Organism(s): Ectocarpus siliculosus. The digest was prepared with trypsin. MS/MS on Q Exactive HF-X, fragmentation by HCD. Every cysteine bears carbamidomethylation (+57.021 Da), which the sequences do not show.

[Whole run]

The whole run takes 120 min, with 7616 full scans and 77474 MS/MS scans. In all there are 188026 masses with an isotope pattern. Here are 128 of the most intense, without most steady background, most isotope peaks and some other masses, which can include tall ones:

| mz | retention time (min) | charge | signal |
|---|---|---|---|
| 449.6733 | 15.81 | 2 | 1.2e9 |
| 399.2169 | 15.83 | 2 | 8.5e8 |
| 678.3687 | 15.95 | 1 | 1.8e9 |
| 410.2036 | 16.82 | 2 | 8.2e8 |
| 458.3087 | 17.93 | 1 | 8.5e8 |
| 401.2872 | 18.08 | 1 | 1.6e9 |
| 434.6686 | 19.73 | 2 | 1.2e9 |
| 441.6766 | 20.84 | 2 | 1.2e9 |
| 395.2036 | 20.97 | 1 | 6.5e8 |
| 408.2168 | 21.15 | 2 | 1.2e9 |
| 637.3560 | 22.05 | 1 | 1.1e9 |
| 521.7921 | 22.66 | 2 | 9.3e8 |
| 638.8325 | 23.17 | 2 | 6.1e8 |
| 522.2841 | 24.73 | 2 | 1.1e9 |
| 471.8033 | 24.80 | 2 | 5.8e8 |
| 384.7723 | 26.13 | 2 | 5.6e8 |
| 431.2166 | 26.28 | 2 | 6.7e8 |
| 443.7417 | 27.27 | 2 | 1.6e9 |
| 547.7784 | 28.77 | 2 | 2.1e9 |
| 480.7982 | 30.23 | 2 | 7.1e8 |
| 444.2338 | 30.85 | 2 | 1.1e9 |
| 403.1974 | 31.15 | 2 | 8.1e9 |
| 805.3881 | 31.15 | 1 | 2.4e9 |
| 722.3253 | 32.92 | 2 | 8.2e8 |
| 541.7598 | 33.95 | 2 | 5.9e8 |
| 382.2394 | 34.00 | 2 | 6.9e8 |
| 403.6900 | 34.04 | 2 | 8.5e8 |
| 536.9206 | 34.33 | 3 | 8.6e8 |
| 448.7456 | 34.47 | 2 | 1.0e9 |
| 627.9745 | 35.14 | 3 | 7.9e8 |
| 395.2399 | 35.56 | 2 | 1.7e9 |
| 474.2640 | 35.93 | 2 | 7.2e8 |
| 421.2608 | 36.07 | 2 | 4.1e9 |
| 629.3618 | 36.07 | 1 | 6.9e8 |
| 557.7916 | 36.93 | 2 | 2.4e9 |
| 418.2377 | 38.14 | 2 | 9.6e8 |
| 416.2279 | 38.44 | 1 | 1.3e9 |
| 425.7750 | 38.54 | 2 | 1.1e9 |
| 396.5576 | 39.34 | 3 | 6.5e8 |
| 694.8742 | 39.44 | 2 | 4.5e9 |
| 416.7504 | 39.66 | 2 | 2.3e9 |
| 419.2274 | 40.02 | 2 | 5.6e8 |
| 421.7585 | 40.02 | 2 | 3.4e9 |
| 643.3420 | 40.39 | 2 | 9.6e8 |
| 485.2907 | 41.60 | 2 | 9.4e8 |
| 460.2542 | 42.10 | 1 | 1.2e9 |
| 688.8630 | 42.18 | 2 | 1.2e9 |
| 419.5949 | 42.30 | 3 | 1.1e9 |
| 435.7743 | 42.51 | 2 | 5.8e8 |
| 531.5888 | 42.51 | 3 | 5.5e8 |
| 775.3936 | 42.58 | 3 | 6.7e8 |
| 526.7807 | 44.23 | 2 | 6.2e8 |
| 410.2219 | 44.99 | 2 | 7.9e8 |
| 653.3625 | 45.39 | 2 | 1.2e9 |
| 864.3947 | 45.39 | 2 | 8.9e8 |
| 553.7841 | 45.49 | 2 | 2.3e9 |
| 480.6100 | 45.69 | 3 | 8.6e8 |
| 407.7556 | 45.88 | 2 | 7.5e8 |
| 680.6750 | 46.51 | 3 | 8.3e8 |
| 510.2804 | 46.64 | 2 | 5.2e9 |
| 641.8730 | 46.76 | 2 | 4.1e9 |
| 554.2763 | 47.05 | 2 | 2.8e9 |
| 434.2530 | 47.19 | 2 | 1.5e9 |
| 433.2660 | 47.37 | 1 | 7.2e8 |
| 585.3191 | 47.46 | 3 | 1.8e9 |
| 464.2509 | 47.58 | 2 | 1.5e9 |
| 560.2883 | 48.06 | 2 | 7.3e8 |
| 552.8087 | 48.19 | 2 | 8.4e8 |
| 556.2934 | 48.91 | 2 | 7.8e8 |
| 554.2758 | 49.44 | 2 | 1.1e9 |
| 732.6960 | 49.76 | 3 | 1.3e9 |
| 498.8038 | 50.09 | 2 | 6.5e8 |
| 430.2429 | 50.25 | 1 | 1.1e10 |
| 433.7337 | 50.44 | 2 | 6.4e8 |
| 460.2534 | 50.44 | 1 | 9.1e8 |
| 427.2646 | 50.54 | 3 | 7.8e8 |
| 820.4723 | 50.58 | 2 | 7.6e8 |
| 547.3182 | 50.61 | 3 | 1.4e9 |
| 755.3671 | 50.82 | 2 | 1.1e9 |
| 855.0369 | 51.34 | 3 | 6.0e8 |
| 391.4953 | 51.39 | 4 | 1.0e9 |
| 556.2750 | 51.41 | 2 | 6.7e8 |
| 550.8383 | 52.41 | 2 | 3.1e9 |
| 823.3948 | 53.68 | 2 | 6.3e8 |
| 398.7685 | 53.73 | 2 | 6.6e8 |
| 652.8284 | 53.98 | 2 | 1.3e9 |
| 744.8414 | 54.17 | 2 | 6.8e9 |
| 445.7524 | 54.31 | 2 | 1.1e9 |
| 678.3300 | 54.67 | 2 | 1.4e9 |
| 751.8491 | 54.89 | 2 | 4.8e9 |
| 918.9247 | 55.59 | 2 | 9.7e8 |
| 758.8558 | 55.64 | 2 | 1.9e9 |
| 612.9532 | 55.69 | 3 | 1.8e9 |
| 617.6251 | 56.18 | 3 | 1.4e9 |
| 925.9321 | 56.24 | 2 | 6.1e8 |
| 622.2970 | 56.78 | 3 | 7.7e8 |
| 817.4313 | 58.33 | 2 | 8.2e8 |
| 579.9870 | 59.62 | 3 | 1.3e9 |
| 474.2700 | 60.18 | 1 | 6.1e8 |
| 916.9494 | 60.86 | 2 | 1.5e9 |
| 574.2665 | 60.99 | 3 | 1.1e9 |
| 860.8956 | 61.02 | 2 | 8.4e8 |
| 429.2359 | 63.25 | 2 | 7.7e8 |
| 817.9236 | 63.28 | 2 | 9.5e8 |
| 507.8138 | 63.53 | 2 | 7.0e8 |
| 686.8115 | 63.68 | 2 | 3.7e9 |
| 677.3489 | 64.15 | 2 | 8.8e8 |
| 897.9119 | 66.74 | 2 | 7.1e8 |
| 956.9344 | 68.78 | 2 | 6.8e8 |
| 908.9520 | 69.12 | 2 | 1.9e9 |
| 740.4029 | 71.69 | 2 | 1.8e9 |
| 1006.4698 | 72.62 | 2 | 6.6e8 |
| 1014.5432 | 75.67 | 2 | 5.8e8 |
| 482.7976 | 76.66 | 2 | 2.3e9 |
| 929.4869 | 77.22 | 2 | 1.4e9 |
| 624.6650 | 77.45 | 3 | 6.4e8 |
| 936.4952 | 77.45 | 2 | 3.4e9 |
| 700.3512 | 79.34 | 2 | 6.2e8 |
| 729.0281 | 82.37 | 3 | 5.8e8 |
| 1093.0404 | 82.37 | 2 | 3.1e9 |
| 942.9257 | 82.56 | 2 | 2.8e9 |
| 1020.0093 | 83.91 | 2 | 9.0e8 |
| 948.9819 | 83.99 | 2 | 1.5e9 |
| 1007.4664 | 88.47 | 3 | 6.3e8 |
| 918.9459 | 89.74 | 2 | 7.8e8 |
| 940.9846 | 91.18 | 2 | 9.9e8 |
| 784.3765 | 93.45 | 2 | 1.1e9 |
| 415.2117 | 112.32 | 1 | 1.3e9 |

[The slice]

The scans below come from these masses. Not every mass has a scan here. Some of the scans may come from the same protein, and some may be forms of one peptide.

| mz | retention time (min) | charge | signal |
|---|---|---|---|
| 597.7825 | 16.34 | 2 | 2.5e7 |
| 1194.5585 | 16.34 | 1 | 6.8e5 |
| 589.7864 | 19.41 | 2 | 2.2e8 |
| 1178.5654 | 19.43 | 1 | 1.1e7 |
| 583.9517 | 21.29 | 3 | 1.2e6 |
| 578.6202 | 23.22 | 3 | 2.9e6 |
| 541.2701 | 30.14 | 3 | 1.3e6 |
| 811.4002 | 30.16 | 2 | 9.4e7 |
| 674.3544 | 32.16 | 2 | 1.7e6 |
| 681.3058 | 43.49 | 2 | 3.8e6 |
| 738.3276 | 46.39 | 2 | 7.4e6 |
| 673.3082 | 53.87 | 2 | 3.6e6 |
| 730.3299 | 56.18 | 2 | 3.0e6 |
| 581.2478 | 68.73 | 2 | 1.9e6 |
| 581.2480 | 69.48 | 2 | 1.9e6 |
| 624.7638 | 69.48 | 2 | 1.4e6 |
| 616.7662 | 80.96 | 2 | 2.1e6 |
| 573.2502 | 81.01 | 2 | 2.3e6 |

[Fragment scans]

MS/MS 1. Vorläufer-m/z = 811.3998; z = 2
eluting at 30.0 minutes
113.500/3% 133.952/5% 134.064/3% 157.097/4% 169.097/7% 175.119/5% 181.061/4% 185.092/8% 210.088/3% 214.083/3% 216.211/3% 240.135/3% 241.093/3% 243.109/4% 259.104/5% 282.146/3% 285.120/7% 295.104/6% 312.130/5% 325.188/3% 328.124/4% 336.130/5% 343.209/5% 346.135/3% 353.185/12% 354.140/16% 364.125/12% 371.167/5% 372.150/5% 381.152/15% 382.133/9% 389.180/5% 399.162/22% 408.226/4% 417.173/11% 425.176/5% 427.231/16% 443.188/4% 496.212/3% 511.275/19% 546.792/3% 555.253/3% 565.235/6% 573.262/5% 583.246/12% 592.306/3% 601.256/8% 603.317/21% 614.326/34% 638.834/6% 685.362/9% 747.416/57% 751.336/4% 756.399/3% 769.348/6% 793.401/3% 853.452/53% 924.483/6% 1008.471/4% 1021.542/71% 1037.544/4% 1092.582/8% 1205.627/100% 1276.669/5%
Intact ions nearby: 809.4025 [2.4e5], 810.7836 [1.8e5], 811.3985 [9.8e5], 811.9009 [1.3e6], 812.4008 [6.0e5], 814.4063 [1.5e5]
Leading candidate: GGGSSAP[+15.9949]APAPAAPSSPAR (strong)
Explained peaks: 1205.63 -> y13; 1021.54 -> y11; 853.45 -> y9; 614.33 -> y6; 399.16 -> b6-H2O; 603.32 -> y13^2; 511.28 -> y11^2; 427.23 -> y9^2; 583.25 -> b8-H2O; 417.17 -> b6; 685.36 -> y7; 185.09 -> int. AP[+15.9949]; 1092.58 -> y12; 601.26 -> b8; 169.10 -> int. AP; 769.35 -> b10; 638.83 -> y14^2; 924.48 -> y10; 175.12 -> y1; 343.21 -> y3; 389.18 -> a6; 573.26 -> a8; 259.10 -> b4; 1276.67 -> y14; 328.12 -> b5-H2O; 408.23 -> int. PAPAA; 1008.47 -> b13; 751.34 -> b10-H2O; 157.10 -> int. AP[+15.9949]-CO; 241.09 -> b4-H2O; 282.15 -> int. P[+15.9949]AP; 240.14 -> int. APA; 546.79 -> y12^2; 756.40 -> y8; 346.14 -> b5

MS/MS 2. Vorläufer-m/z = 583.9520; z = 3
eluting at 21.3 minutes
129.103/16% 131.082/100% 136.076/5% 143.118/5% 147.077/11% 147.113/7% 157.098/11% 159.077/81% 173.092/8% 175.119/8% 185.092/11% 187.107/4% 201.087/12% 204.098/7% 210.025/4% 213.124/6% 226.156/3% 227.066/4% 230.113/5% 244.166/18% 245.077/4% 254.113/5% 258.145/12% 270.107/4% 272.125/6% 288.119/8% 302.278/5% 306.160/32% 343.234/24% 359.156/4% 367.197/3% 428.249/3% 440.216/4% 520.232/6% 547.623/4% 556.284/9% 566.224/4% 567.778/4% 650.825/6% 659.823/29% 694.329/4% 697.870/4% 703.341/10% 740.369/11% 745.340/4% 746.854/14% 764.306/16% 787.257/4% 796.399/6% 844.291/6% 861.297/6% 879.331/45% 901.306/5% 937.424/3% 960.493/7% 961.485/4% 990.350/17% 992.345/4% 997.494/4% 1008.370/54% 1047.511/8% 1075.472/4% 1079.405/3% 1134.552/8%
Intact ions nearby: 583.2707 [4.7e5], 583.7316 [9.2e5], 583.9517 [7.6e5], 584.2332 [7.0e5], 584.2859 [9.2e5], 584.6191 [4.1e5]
Leading candidate: SAVSSPASSGGGSKW[+31.9898]QPK (very weak)
Explained peaks: 131.08 -> a2; 159.08 -> b2; 659.82 -> y13^2; 244.17 -> y2; 129.10 -> y1-H2O; 746.85 -> y15^2; 258.15 -> b3; 703.34 -> y14^2; 147.11 -> y1; 272.13 -> int. SSP; 254.11 -> int. SSP-H2O; 694.33 -> y14-H2O^2; 226.16 -> y2-H2O

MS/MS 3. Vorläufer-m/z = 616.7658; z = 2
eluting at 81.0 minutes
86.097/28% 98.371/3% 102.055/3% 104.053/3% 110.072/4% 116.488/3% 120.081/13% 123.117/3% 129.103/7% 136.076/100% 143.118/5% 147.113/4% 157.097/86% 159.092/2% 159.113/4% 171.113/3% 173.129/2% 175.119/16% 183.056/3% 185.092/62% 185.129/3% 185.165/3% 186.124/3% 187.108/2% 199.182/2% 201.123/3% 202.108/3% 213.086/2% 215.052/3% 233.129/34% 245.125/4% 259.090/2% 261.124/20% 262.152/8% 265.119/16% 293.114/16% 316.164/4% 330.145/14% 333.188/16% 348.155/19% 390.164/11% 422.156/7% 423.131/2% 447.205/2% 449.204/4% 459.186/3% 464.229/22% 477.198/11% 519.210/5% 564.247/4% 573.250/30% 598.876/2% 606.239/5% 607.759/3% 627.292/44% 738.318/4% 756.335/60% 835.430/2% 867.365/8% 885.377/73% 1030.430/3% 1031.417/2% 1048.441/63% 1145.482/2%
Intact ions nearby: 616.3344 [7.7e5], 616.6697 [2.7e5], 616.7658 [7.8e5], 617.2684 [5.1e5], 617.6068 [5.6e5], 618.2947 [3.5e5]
Leading candidate: SPYEEYMASR (very strong)
Explained peaks: 136.08 -> immonium Y; 157.10 -> a2; 885.38 -> y7; 1048.44 -> y8; 185.09 -> b2; 756.34 -> y6; 627.29 -> y5; 233.13 -> int. PY-CO; 573.25 -> y9^2; 464.23 -> y4; 261.12 -> int. PY; 348.16 -> b3; 175.12 -> y1; 265.12 -> int. YE-CO; 333.19 -> y3; 293.11 -> int. YE; 330.15 -> b3-H2O; 390.16 -> int. PYE; 477.20 -> b4; 867.37 -> y7-H2O; 262.15 -> y2; 422.16 -> int. YEE; 606.24 -> b5; 519.21 -> int. PYEE; 245.13 -> y2-NH3; 738.32 -> y6-H2O; 449.20 -> a4; 316.16 -> y3-NH3; 564.25 -> y9-H2O^2; 459.19 -> b4-H2O; 102.06 -> immonium E; 1030.43 -> y8-H2O; 607.76 -> precursor-H2O^2; 104.05 -> immonium M; 1031.42 -> y8-NH3; 447.21 -> y4-NH3

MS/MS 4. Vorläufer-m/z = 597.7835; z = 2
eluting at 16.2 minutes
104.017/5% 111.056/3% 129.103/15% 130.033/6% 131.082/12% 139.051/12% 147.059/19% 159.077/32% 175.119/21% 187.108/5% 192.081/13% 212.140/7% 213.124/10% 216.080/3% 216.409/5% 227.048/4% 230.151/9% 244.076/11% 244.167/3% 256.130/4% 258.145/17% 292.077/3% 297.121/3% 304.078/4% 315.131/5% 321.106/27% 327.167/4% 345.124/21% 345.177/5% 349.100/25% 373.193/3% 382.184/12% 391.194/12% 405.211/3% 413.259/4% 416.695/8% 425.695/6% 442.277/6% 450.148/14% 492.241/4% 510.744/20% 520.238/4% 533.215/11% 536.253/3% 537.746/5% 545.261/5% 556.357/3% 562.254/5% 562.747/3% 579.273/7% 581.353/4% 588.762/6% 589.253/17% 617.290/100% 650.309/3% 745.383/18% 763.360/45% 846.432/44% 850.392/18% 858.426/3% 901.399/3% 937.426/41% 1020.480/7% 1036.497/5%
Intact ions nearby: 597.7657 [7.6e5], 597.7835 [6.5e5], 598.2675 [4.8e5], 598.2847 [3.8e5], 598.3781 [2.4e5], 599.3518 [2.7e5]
Leading candidate: SAVSSP[+15.9949]ASSGGGSK (strong)
Explained peaks: 763.36 -> y9; 937.43 -> y11; 159.08 -> b2; 850.39 -> y10; 258.15 -> b3; 129.10 -> y1-H2O; 131.08 -> a2; 382.18 -> y9^2; 230.15 -> a3; 416.70 -> y10-H2O^2; 579.27 -> y7; 425.70 -> y10^2; 1036.50 -> y12; 345.18 -> b4; 562.25 -> y7-NH3; 545.26 -> b6; 492.24 -> y6; 327.17 -> b4-H2O; 650.31 -> y8; 405.21 -> y5

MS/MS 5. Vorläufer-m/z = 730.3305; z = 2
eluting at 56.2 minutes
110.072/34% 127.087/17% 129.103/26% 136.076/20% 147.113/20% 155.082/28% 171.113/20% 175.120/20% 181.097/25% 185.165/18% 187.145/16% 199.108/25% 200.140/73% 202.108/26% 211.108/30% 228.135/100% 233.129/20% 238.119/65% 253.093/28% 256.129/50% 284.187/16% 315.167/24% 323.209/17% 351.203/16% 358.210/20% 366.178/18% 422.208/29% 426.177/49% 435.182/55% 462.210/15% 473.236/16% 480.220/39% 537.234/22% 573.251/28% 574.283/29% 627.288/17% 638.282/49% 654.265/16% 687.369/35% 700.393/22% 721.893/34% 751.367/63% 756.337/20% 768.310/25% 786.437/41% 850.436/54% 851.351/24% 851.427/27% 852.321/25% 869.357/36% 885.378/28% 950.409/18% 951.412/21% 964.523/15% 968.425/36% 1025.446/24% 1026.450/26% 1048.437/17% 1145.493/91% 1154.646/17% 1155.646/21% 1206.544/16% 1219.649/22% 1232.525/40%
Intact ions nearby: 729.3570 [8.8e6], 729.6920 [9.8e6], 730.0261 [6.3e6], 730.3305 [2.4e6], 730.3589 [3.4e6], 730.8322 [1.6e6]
Relative to scan 3, this peptide measures about 227.13 Da heavier. Shared peaks include that scan's y1, y5, y6, y7, y8 and y9^2.
Leading candidate: NLSPYEEYMASR (very strong)
Explained peaks: 228.14 -> b2; 1145.49 -> y9; 200.14 -> a2; 1232.53 -> y10; 211.11 -> b2-NH3; 885.38 -> y7; 573.25 -> y9^2; 315.17 -> b3; 756.34 -> y6; 175.12 -> y1; 136.08 -> immonium Y; 627.29 -> y5; 1048.44 -> y8

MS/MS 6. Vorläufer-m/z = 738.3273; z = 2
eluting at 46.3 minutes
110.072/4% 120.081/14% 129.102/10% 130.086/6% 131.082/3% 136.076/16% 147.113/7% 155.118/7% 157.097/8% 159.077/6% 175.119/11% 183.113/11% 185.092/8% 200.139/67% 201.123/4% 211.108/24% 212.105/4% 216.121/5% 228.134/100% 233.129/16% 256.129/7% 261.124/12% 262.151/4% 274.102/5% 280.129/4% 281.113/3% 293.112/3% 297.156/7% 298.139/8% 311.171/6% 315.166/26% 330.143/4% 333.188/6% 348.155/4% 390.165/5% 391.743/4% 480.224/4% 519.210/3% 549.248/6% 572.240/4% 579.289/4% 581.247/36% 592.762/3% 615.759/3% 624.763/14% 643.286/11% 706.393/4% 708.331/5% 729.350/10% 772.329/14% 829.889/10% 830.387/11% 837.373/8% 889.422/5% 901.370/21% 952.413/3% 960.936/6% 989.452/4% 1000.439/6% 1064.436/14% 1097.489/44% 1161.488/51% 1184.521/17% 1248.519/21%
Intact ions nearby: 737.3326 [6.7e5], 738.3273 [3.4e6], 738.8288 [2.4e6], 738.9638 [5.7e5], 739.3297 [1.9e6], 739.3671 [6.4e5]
Relative to scan 5, the neutral mass is about 15.99 Da heavier. Shared peaks include that scan's b2, b3 and y1. Moved by the same mass: that scan's y5 to 643.29, y6 to 772.33, y7 to 901.37, y8 to 1064.44, y9 to 1161.49.
Leading candidate: NLSPYEEYM[+15.9949]ASR (very strong)
Explained peaks: 228.13 -> b2; 200.14 -> a2; 1161.49 -> y9; 1097.49 -> y9-CH4SO; 581.25 -> y9^2; 315.17 -> b3; 211.11 -> b2-NH3; 1248.52 -> y10; 901.37 -> y7; 1184.52 -> y10-CH4SO; 136.08 -> immonium Y; 233.13 -> int. PY-CO; 772.33 -> y6; 624.76 -> y10^2; 1064.44 -> y8; 261.12 -> int. PY; 175.12 -> y1; 183.11 -> int. LS-H2O; 643.29 -> y5; 157.10 -> int. SP-CO; 837.37 -> y7-CH4SO; 298.14 -> b3-NH3; 185.09 -> int. SP; 297.16 -> b3-H2O; 333.19 -> y3; 549.25 -> y9-CH4SO^2; 1000.44 -> y8-CH4SO; 159.08 -> int. AS; 708.33 -> y6-CH4SO; 390.17 -> int. PYE; 480.22 -> y4; 262.15 -> y2; 579.29 -> y5-CH4SO; 201.12 -> int. LS; 330.14 -> int. SPY-H2O; 348.16 -> int. SPY; 572.24 -> y9-H2O^2; 615.76 -> y10-H2O^2; 592.76 -> y10-CH4SO^2; 293.11 -> int. YE; 519.21 -> int. PYEE; 131.08 -> int. AS-CO

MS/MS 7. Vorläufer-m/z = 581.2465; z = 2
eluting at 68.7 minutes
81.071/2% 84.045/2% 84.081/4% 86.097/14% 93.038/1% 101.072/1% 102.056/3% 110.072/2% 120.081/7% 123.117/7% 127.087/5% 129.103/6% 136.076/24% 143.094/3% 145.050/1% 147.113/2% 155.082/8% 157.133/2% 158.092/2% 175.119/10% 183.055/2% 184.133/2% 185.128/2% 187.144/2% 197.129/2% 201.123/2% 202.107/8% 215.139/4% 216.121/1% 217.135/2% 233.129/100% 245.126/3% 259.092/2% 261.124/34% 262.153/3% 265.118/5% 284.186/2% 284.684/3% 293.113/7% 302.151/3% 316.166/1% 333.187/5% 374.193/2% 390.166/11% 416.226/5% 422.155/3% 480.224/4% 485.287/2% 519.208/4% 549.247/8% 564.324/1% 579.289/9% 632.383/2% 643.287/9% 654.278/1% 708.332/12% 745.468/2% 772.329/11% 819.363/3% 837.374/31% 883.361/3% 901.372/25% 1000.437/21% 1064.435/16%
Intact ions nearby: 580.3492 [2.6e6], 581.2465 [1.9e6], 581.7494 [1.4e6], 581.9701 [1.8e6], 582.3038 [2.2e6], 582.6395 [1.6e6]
Relative to scan 6, this peptide measures about 314.16 Da lighter. Shared peaks include that scan's y1, y2, y3, y4, y5, y6, y7 and y8.
Leading candidate: PYEEYM[+15.9949]ASR (very strong)
Explained peaks: 233.13 -> a2; 261.12 -> b2; 837.37 -> y7-CH4SO; 901.37 -> y7; 136.08 -> immonium Y; 1000.44 -> y8-CH4SO; 1064.44 -> y8; 708.33 -> y6-CH4SO; 390.17 -> b3; 772.33 -> y6; 175.12 -> y1; 579.29 -> y5-CH4SO; 643.29 -> y5; 549.25 -> precursor-CH4SO^2; 293.11 -> int. YE; 265.12 -> int. YE-CO; 416.23 -> y4-CH4SO; 333.19 -> y3; 519.21 -> b4; 480.22 -> y4; 102.06 -> immonium E; 262.15 -> y2; 245.13 -> y2-NH3; 883.36 -> y7-H2O; 422.16 -> int. YEE; 84.05 -> immonium E-H2O; 259.09 -> int. EE; 158.09 -> y1-NH3

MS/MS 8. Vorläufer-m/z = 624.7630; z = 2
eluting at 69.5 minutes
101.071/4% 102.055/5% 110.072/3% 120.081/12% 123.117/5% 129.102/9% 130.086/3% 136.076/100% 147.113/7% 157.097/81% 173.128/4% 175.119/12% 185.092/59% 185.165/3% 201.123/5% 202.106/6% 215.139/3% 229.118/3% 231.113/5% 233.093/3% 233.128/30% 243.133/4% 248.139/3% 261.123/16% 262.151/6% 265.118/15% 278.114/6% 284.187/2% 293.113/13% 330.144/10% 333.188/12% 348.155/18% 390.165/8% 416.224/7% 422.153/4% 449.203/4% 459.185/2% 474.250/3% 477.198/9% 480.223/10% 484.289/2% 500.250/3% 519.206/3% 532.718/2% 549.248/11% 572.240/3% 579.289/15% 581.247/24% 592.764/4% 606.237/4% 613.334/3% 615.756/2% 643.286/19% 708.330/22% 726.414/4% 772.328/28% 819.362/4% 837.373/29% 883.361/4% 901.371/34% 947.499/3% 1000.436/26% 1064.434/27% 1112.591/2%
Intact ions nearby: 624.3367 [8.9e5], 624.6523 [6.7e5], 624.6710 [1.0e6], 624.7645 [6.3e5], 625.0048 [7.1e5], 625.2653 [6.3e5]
Against scan 3, the neutral mass is about 15.99 Da heavier. Shared peaks include scan 3's b2, b3, b4, b5, y1, y2 and y3. Moved by the same mass: that scan's y4 to 480.22, y5 to 643.29, y6 to 772.33, y7 to 901.37, y8 to 1064.43.
Leading candidate: SPYEEYM[+15.9949]ASR (very strong)
Explained peaks: 136.08 -> immonium Y; 157.10 -> a2; 185.09 -> b2; 901.37 -> y7; 233.13 -> int. PY-CO; 837.37 -> y7-CH4SO; 772.33 -> y6; 1064.43 -> y8; 1000.44 -> y8-CH4SO; 581.25 -> y9^2; 708.33 -> y6-CH4SO; 643.29 -> y5; 348.16 -> b3; 261.12 -> int. PY; 579.29 -> y5-CH4SO; 265.12 -> int. YE-CO; 293.11 -> int. YE; 175.12 -> y1; 333.19 -> y3; 549.25 -> y9-CH4SO^2; 330.14 -> b3-H2O; 480.22 -> y4; 477.20 -> b4; 390.17 -> int. PYE; 416.22 -> y4-CH4SO; 262.15 -> y2; 102.06 -> immonium E; 592.76 -> precursor-CH4SO^2; 883.36 -> y7-H2O; 422.15 -> int. YEE; 449.20 -> a4; 606.24 -> b5; 572.24 -> y9-H2O^2; 519.21 -> int. PYEE; 615.76 -> precursor-H2O^2; 532.72 -> y8^2; 459.19 -> b4-H2O

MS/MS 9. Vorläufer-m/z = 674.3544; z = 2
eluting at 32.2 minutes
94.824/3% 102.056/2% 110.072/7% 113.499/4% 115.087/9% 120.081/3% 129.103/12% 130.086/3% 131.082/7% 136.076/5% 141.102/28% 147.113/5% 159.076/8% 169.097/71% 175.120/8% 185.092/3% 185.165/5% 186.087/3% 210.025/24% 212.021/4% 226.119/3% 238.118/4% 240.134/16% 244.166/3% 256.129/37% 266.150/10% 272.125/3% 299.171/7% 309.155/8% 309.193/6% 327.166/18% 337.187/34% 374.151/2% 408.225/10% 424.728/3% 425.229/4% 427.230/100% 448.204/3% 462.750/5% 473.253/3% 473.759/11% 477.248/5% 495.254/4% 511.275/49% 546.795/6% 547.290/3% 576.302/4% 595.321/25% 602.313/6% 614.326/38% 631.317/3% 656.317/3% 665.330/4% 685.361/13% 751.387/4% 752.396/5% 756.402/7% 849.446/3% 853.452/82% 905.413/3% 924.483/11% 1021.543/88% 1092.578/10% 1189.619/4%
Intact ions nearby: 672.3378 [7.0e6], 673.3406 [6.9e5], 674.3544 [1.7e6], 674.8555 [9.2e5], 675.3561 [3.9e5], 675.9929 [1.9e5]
Relative to scan 1, this peptide measures about 274.09 Da lighter. The peaks in common include that scan's y8, y9, y9^2, y10, y11, y11^2, y12 and y12^2. Moved by the same mass: scan 1's b8 to 327.17 (b4 here), b10 to 495.25 (b6 here).
Leading candidate: SAPAPAPAAPSSPAR (very strong)
Explained peaks: 427.23 -> y9^2; 1021.54 -> y11; 853.45 -> y9; 169.10 -> int. AP; 511.28 -> y11^2; 614.33 -> y6; 256.13 -> b3; 337.19 -> int. APAP; 141.10 -> int. AP-CO; 595.32 -> y13^2; 327.17 -> b4; 240.13 -> int. APA; 685.36 -> y7; 924.48 -> y10; 266.15 -> int. PAP; 408.23 -> int. PAPAA; 1092.58 -> y12; 175.12 -> y1; 159.08 -> b2; 309.16 -> b4-H2O; 131.08 -> a2; 756.40 -> y8; 299.17 -> a4; 546.80 -> y12^2; 462.75 -> y10^2; 477.25 -> b6-H2O; 495.25 -> b6; 238.12 -> b3-H2O; 272.13 -> int. PSS; 185.09 -> int. PS

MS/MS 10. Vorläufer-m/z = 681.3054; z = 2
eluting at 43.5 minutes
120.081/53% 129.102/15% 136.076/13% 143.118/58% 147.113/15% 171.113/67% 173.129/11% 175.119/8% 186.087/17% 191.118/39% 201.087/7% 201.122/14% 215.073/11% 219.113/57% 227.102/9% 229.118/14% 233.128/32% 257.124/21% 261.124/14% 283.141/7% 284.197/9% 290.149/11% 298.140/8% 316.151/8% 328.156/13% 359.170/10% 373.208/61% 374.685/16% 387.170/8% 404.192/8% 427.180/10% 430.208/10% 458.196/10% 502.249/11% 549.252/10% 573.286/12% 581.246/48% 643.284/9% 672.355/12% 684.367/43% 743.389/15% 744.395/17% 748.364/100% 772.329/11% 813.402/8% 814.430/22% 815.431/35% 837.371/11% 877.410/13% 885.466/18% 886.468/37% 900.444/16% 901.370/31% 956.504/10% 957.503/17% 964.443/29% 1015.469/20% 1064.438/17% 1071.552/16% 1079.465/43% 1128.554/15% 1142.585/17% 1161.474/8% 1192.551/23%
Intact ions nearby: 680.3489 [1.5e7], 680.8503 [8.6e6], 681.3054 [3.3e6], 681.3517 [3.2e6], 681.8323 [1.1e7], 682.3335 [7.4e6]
Compared with scan 8, the neutral mass is about 113.08 Da heavier. Recurring here: that scan's y1, y5, y6, y7, y8 and y9^2.
Leading candidate: LSPYEEYM[+15.9949]ASR (strong)
Explained peaks: 581.25 -> y9^2; 901.37 -> y7; 1064.44 -> y8; 201.12 -> b2; 136.08 -> immonium Y; 837.37 -> y7-CH4SO; 772.33 -> y6; 173.13 -> a2; 643.28 -> y5; 175.12 -> y1; 1161.47 -> y9

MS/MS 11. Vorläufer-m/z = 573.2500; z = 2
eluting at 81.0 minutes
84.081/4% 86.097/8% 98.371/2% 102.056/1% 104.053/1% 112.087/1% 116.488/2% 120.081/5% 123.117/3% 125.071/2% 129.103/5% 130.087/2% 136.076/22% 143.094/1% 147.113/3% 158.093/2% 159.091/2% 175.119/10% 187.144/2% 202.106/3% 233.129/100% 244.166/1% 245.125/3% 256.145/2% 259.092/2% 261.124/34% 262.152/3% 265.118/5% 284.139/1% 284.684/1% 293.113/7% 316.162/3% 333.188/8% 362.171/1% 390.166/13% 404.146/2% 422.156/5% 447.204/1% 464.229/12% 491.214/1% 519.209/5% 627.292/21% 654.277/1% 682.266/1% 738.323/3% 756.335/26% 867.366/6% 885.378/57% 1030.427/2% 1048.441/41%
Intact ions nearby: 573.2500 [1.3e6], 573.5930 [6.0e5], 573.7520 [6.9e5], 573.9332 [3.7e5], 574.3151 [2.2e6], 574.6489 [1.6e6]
Against scan 7, this peptide measures about 15.99 Da lighter. Recurring here: that scan's b2, b3, b4, y1, y2 and y3. Moved by the same mass: that scan's y4 to 464.23, y5 to 627.29, y6 to 756.34, y7 to 885.38, y8 to 1048.44.
Leading candidate: PYEEYMASR (very strong)
Explained peaks: 233.13 -> a2; 885.38 -> y7; 1048.44 -> y8; 261.12 -> b2; 756.34 -> y6; 136.08 -> immonium Y; 627.29 -> y5; 390.17 -> b3; 464.23 -> y4; 175.12 -> y1; 333.19 -> y3; 293.11 -> int. YE; 867.37 -> y7-H2O; 422.16 -> int. YEE; 265.12 -> int. YE-CO; 519.21 -> b4; 262.15 -> y2; 245.13 -> y2-NH3; 738.32 -> y6-H2O; 316.16 -> y3-NH3; 158.09 -> y1-NH3; 259.09 -> int. EE; 1030.43 -> y8-H2O; 404.15 -> int. YEE-H2O; 104.05 -> immonium M; 447.20 -> y4-NH3; 102.06 -> immonium E; 491.21 -> a4; 112.09 -> immonium R-NH3; 362.17 -> a3; 654.28 -> a5; 682.27 -> b5

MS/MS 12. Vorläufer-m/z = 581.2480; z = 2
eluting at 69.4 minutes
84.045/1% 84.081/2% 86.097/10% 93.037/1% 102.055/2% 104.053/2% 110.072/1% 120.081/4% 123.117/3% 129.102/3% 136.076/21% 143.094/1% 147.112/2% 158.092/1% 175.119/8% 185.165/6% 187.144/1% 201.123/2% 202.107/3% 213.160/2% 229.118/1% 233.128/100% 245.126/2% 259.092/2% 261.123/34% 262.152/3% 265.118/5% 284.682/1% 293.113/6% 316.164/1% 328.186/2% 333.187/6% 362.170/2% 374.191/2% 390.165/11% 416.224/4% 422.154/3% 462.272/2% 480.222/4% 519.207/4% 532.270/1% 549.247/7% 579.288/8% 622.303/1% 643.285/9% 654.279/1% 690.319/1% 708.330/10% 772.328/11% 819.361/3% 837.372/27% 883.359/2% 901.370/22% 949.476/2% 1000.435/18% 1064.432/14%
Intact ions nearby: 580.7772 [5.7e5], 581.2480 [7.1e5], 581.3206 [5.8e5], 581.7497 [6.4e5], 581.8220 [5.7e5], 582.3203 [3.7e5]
Same precursor as scan 7. The peaks in common include scan 7's y1, y2, y3, y4, y5, y6, y7 and y8.
Leading candidate: PYEEYM[+15.9949]ASR (very strong)
Explained peaks: 233.13 -> a2; 261.12 -> b2; 837.37 -> y7-CH4SO; 901.37 -> y7; 136.08 -> immonium Y; 1000.44 -> y8-CH4SO; 1064.43 -> y8; 772.33 -> y6; 390.17 -> b3; 708.33 -> y6-CH4SO; 643.29 -> y5; 579.29 -> y5-CH4SO; 175.12 -> y1; 549.25 -> precursor-CH4SO^2; 293.11 -> int. YE; 333.19 -> y3; 265.12 -> int. YE-CO; 480.22 -> y4; 519.21 -> b4; 416.22 -> y4-CH4SO; 262.15 -> y2; 422.15 -> int. YEE; 883.36 -> y7-H2O; 104.05 -> immonium M; 102.06 -> immonium E; 245.13 -> y2-NH3; 259.09 -> int. EE; 362.17 -> a3; 158.09 -> y1-NH3; 316.16 -> y3-NH3; 84.05 -> immonium E-H2O

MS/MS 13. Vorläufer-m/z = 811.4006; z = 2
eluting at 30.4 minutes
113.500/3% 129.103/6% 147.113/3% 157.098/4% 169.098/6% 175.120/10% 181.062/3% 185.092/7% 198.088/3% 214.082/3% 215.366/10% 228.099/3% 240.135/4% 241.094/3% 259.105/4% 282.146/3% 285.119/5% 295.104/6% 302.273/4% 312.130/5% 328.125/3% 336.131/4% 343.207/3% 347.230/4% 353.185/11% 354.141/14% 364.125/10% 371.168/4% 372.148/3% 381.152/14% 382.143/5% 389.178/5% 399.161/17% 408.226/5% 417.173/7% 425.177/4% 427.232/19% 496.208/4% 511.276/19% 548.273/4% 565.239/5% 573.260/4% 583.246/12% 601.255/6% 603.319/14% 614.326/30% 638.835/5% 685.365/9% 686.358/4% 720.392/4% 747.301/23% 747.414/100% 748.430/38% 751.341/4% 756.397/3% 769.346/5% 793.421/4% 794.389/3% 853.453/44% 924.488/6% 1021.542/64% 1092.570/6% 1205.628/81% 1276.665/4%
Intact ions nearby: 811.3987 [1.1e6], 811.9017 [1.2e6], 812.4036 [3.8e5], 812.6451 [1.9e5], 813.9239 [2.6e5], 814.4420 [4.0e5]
The same precursor as scan 1 and at about the same time. The peaks in common include that scan's y10, y11, y11^2, y12, y13, y13^2, y14 and y14^2.
Leading candidate: GGGSSAP[+15.9949]APAPAAPSSPAR (strong)
Explained peaks: 1205.63 -> y13; 1021.54 -> y11; 853.45 -> y9; 614.33 -> y6; 427.23 -> y9^2; 511.28 -> y11^2; 399.16 -> b6-H2O; 603.32 -> y13^2; 583.25 -> b8-H2O; 353.19 -> int. AP[+15.9949]AP; 175.12 -> y1; 685.37 -> y7; 417.17 -> b6; 185.09 -> int. AP[+15.9949]; 601.26 -> b8; 1092.57 -> y12; 924.49 -> y10; 169.10 -> int. AP; 389.18 -> a6; 769.35 -> b10; 638.84 -> y14^2; 408.23 -> int. PAPAA; 259.11 -> b4; 240.14 -> int. APA; 751.34 -> b10-H2O; 157.10 -> int. AP[+15.9949]-CO; 573.26 -> a8; 1276.67 -> y14; 328.13 -> b5-H2O; 756.40 -> y8; 241.09 -> b4-H2O; 282.15 -> int. P[+15.9949]AP; 343.21 -> y3

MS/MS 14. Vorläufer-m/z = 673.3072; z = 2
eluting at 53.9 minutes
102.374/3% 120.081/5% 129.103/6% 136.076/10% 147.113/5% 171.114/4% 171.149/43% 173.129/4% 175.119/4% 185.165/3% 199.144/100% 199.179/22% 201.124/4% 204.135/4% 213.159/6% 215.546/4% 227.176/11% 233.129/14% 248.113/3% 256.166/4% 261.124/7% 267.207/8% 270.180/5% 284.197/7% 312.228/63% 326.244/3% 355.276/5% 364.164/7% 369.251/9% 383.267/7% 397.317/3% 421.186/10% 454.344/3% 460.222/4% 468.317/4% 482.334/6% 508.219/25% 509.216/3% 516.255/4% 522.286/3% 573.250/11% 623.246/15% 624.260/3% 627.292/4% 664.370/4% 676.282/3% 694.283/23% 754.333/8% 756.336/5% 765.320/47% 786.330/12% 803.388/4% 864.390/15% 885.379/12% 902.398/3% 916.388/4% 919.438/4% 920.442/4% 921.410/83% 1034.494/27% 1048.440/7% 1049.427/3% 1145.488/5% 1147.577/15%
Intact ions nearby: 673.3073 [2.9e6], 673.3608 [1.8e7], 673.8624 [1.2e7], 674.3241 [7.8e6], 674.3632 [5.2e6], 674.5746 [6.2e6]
Compared with scan 10, the neutral mass is about 16.00 Da lighter. Recurring here: that scan's b2 and y1. Moved by the same mass: that scan's y5 to 627.29, y6 to 756.34, y7 to 885.38, y8 to 1048.44, y9 to 1145.49.
Leading candidate: LSPYEEYMASR (strong)
Explained peaks: 885.38 -> y7; 573.25 -> y9^2; 136.08 -> immonium Y; 1048.44 -> y8; 270.18 -> a3; 756.34 -> y6; 1145.49 -> y9; 175.12 -> y1; 173.13 -> a2; 201.12 -> b2; 627.29 -> y5

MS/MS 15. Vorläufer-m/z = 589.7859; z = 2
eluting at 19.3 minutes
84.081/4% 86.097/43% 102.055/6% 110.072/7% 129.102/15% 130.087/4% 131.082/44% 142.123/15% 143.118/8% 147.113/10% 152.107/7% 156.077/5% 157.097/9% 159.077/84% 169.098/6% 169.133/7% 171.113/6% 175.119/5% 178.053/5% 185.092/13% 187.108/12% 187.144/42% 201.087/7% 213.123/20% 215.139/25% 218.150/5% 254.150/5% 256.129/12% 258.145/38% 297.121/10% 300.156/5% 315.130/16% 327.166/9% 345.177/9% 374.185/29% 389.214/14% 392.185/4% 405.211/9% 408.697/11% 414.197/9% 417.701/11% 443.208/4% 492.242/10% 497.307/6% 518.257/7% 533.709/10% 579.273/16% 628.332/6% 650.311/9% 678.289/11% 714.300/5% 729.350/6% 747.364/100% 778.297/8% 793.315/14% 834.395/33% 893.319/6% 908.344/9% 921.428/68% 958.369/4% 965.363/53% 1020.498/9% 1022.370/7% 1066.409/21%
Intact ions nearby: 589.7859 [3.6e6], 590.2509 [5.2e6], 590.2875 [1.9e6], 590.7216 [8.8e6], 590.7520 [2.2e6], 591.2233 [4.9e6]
Relative to scan 4, the neutral mass is about 16.00 Da lighter. The peaks in common include scan 4's b2, b3, b4, y5, y6, y7 and y8. Shifted by that mass, divided by the ion's charge: scan 4's y9 to 747.36, y9^2 to 374.19, y10 to 834.40, y10^2 to 417.70, y11 to 921.43.
Leading candidate: SAVSSPASSGGGSK (very strong)
Explained peaks: 747.36 -> y9; 159.08 -> b2; 921.43 -> y11; 131.08 -> a2; 258.15 -> b3; 834.40 -> y10; 374.19 -> y9^2; 579.27 -> y7; 129.10 -> y1-H2O; 185.09 -> int. SP; 256.13 -> int. SPA; 187.11 -> int. VS; 408.70 -> y10-H2O^2; 417.70 -> y10^2; 147.11 -> y1; 492.24 -> y6; 405.21 -> y5; 345.18 -> b4; 327.17 -> b4-H2O; 157.10 -> int. SP-CO; 1020.50 -> y12; 414.20 -> b5-H2O; 650.31 -> y8; 143.12 -> int. AV-CO; 171.11 -> int. AV; 169.10 -> int. PA; 729.35 -> y9-H2O; 84.08 -> immonium K-NH3; 130.09 -> y1-NH3
Likely also present: LTGDDCEGNAK (2+, m/z 590.25): 215.14 -> b2; 218.15 -> y2; 389.21 -> y4; 518.26 -> y5; 678.29 -> y6; 793.32 -> y7; 908.34 -> y8; 965.36 -> y9; 1066.41 -> y10

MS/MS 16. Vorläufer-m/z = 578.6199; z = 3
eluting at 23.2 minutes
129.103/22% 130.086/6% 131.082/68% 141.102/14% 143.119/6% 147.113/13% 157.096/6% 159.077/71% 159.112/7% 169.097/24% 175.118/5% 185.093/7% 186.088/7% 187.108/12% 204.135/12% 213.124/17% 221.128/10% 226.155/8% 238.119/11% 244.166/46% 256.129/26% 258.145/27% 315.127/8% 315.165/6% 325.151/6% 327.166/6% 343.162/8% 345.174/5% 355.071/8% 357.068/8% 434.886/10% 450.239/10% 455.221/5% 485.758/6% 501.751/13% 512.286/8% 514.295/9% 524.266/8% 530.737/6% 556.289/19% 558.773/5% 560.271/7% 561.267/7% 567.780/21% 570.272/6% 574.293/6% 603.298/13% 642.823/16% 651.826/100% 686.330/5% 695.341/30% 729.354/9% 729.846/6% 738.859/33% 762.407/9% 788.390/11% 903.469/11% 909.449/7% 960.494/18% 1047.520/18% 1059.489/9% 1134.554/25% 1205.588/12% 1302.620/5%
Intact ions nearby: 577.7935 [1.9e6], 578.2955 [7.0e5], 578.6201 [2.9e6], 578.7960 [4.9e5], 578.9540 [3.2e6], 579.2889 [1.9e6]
Against scan 4, the neutral mass is about 539.29 Da heavier. Shared peaks include that scan's b2, b3 and b4. Moved by the same mass, divided by the ion's charge: scan 4's y9^2 to 651.83 (y13^2 here), y10^2 to 695.34 (y14^2 here).
Leading candidate: SAVSSPASSGGGSKW[+15.9949]QPK (moderate)
Explained peaks: 651.83 -> y13^2; 159.08 -> b2; 131.08 -> a2; 244.17 -> y2; 738.86 -> y15^2; 695.34 -> y14^2; 258.15 -> b3; 256.13 -> int. SPA; 1134.55 -> y11; 169.10 -> int. PA; 129.10 -> y1-H2O; 567.78 -> y11^2; 556.29 -> y4-H2O; 1047.52 -> y10; 960.49 -> y9; 642.82 -> y13-H2O^2; 141.10 -> int. PA-CO; 147.11 -> y1; 603.30 -> y12^2; 1205.59 -> y12; 187.11 -> int. VS; 788.39 -> y16^2; 238.12 -> int. SPA-H2O; 903.47 -> y8; 343.16 -> int. SSPA; 524.27 -> y10^2; 226.16 -> y2-H2O; 159.11 -> int. VS-CO; 185.09 -> int. SP; 327.17 -> b4-H2O; 729.85 -> y15-H2O^2; 130.09 -> y1-NH3; 157.10 -> int. SP-CO; 574.29 -> y4; 345.17 -> b4; 686.33 -> y14-H2O^2; 558.77 -> y11-H2O^2

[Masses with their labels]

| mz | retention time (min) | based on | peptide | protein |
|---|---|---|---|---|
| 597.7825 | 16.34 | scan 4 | SAVSSP[+15.9949]ASSGGGSK | Uncharacterized protein (D7G2R1) |
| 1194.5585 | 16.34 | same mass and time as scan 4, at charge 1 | SAVSSP[+15.9949]ASSGGGSK | Uncharacterized protein (D7G2R1) |
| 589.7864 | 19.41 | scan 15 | SAVSSPASSGGGSK | Uncharacterized protein (D7G2R1) |
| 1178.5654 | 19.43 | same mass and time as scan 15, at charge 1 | SAVSSPASSGGGSK | Uncharacterized protein (D7G2R1) |
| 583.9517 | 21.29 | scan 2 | SAVSSPASSGGGSKW[+31.9898]QPK (only a guess) | Uncharacterized protein (D7G2R1), if the peptide is right |
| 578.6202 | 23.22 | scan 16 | SAVSSPASSGGGSKW[+15.9949]QPK (uncertain) | Uncharacterized protein (D7G2R1), if the peptide is right |
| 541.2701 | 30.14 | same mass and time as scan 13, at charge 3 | GGGSSAP[+15.9949]APAPAAPSSPAR | Uncharacterized protein (D7G2R1) |
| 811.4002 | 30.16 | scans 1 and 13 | GGGSSAP[+15.9949]APAPAAPSSPAR | Uncharacterized protein (D7G2R1) |
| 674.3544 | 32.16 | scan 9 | SAPAPAPAAPSSPAR | Uncharacterized protein (D7G2R1) |
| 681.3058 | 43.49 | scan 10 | LSPYEEYM[+15.9949]ASR | Uncharacterized protein (D7G2R1) |
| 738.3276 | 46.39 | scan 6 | NLSPYEEYM[+15.9949]ASR | Uncharacterized protein (D7G2R1) |
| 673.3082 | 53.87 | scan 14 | LSPYEEYMASR | Uncharacterized protein (D7G2R1) |
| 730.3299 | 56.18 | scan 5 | NLSPYEEYMASR | Uncharacterized protein (D7G2R1) |
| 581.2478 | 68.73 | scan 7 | PYEEYM[+15.9949]ASR | Uncharacterized protein (D7G2R1) |
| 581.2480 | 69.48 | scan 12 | PYEEYM[+15.9949]ASR | Uncharacterized protein (D7G2R1) |
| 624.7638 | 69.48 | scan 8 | SPYEEYM[+15.9949]ASR | Uncharacterized protein (D7G2R1) |
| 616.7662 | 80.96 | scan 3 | SPYEEYMASR | Uncharacterized protein (D7G2R1) |
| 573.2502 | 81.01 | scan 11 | PYEEYMASR | Uncharacterized protein (D7G2R1) |

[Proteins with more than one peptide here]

- Scans 1, 3, 4, 5, 6, 7, 8, 9, 10, 11, 12, 13, 14 and 15: 7 peptides of Uncharacterized protein (Esi_0048_0112, D7G2R1). These scans cover residues 52-96 of its 209 residues. Scans 2 and 16 may belong here too.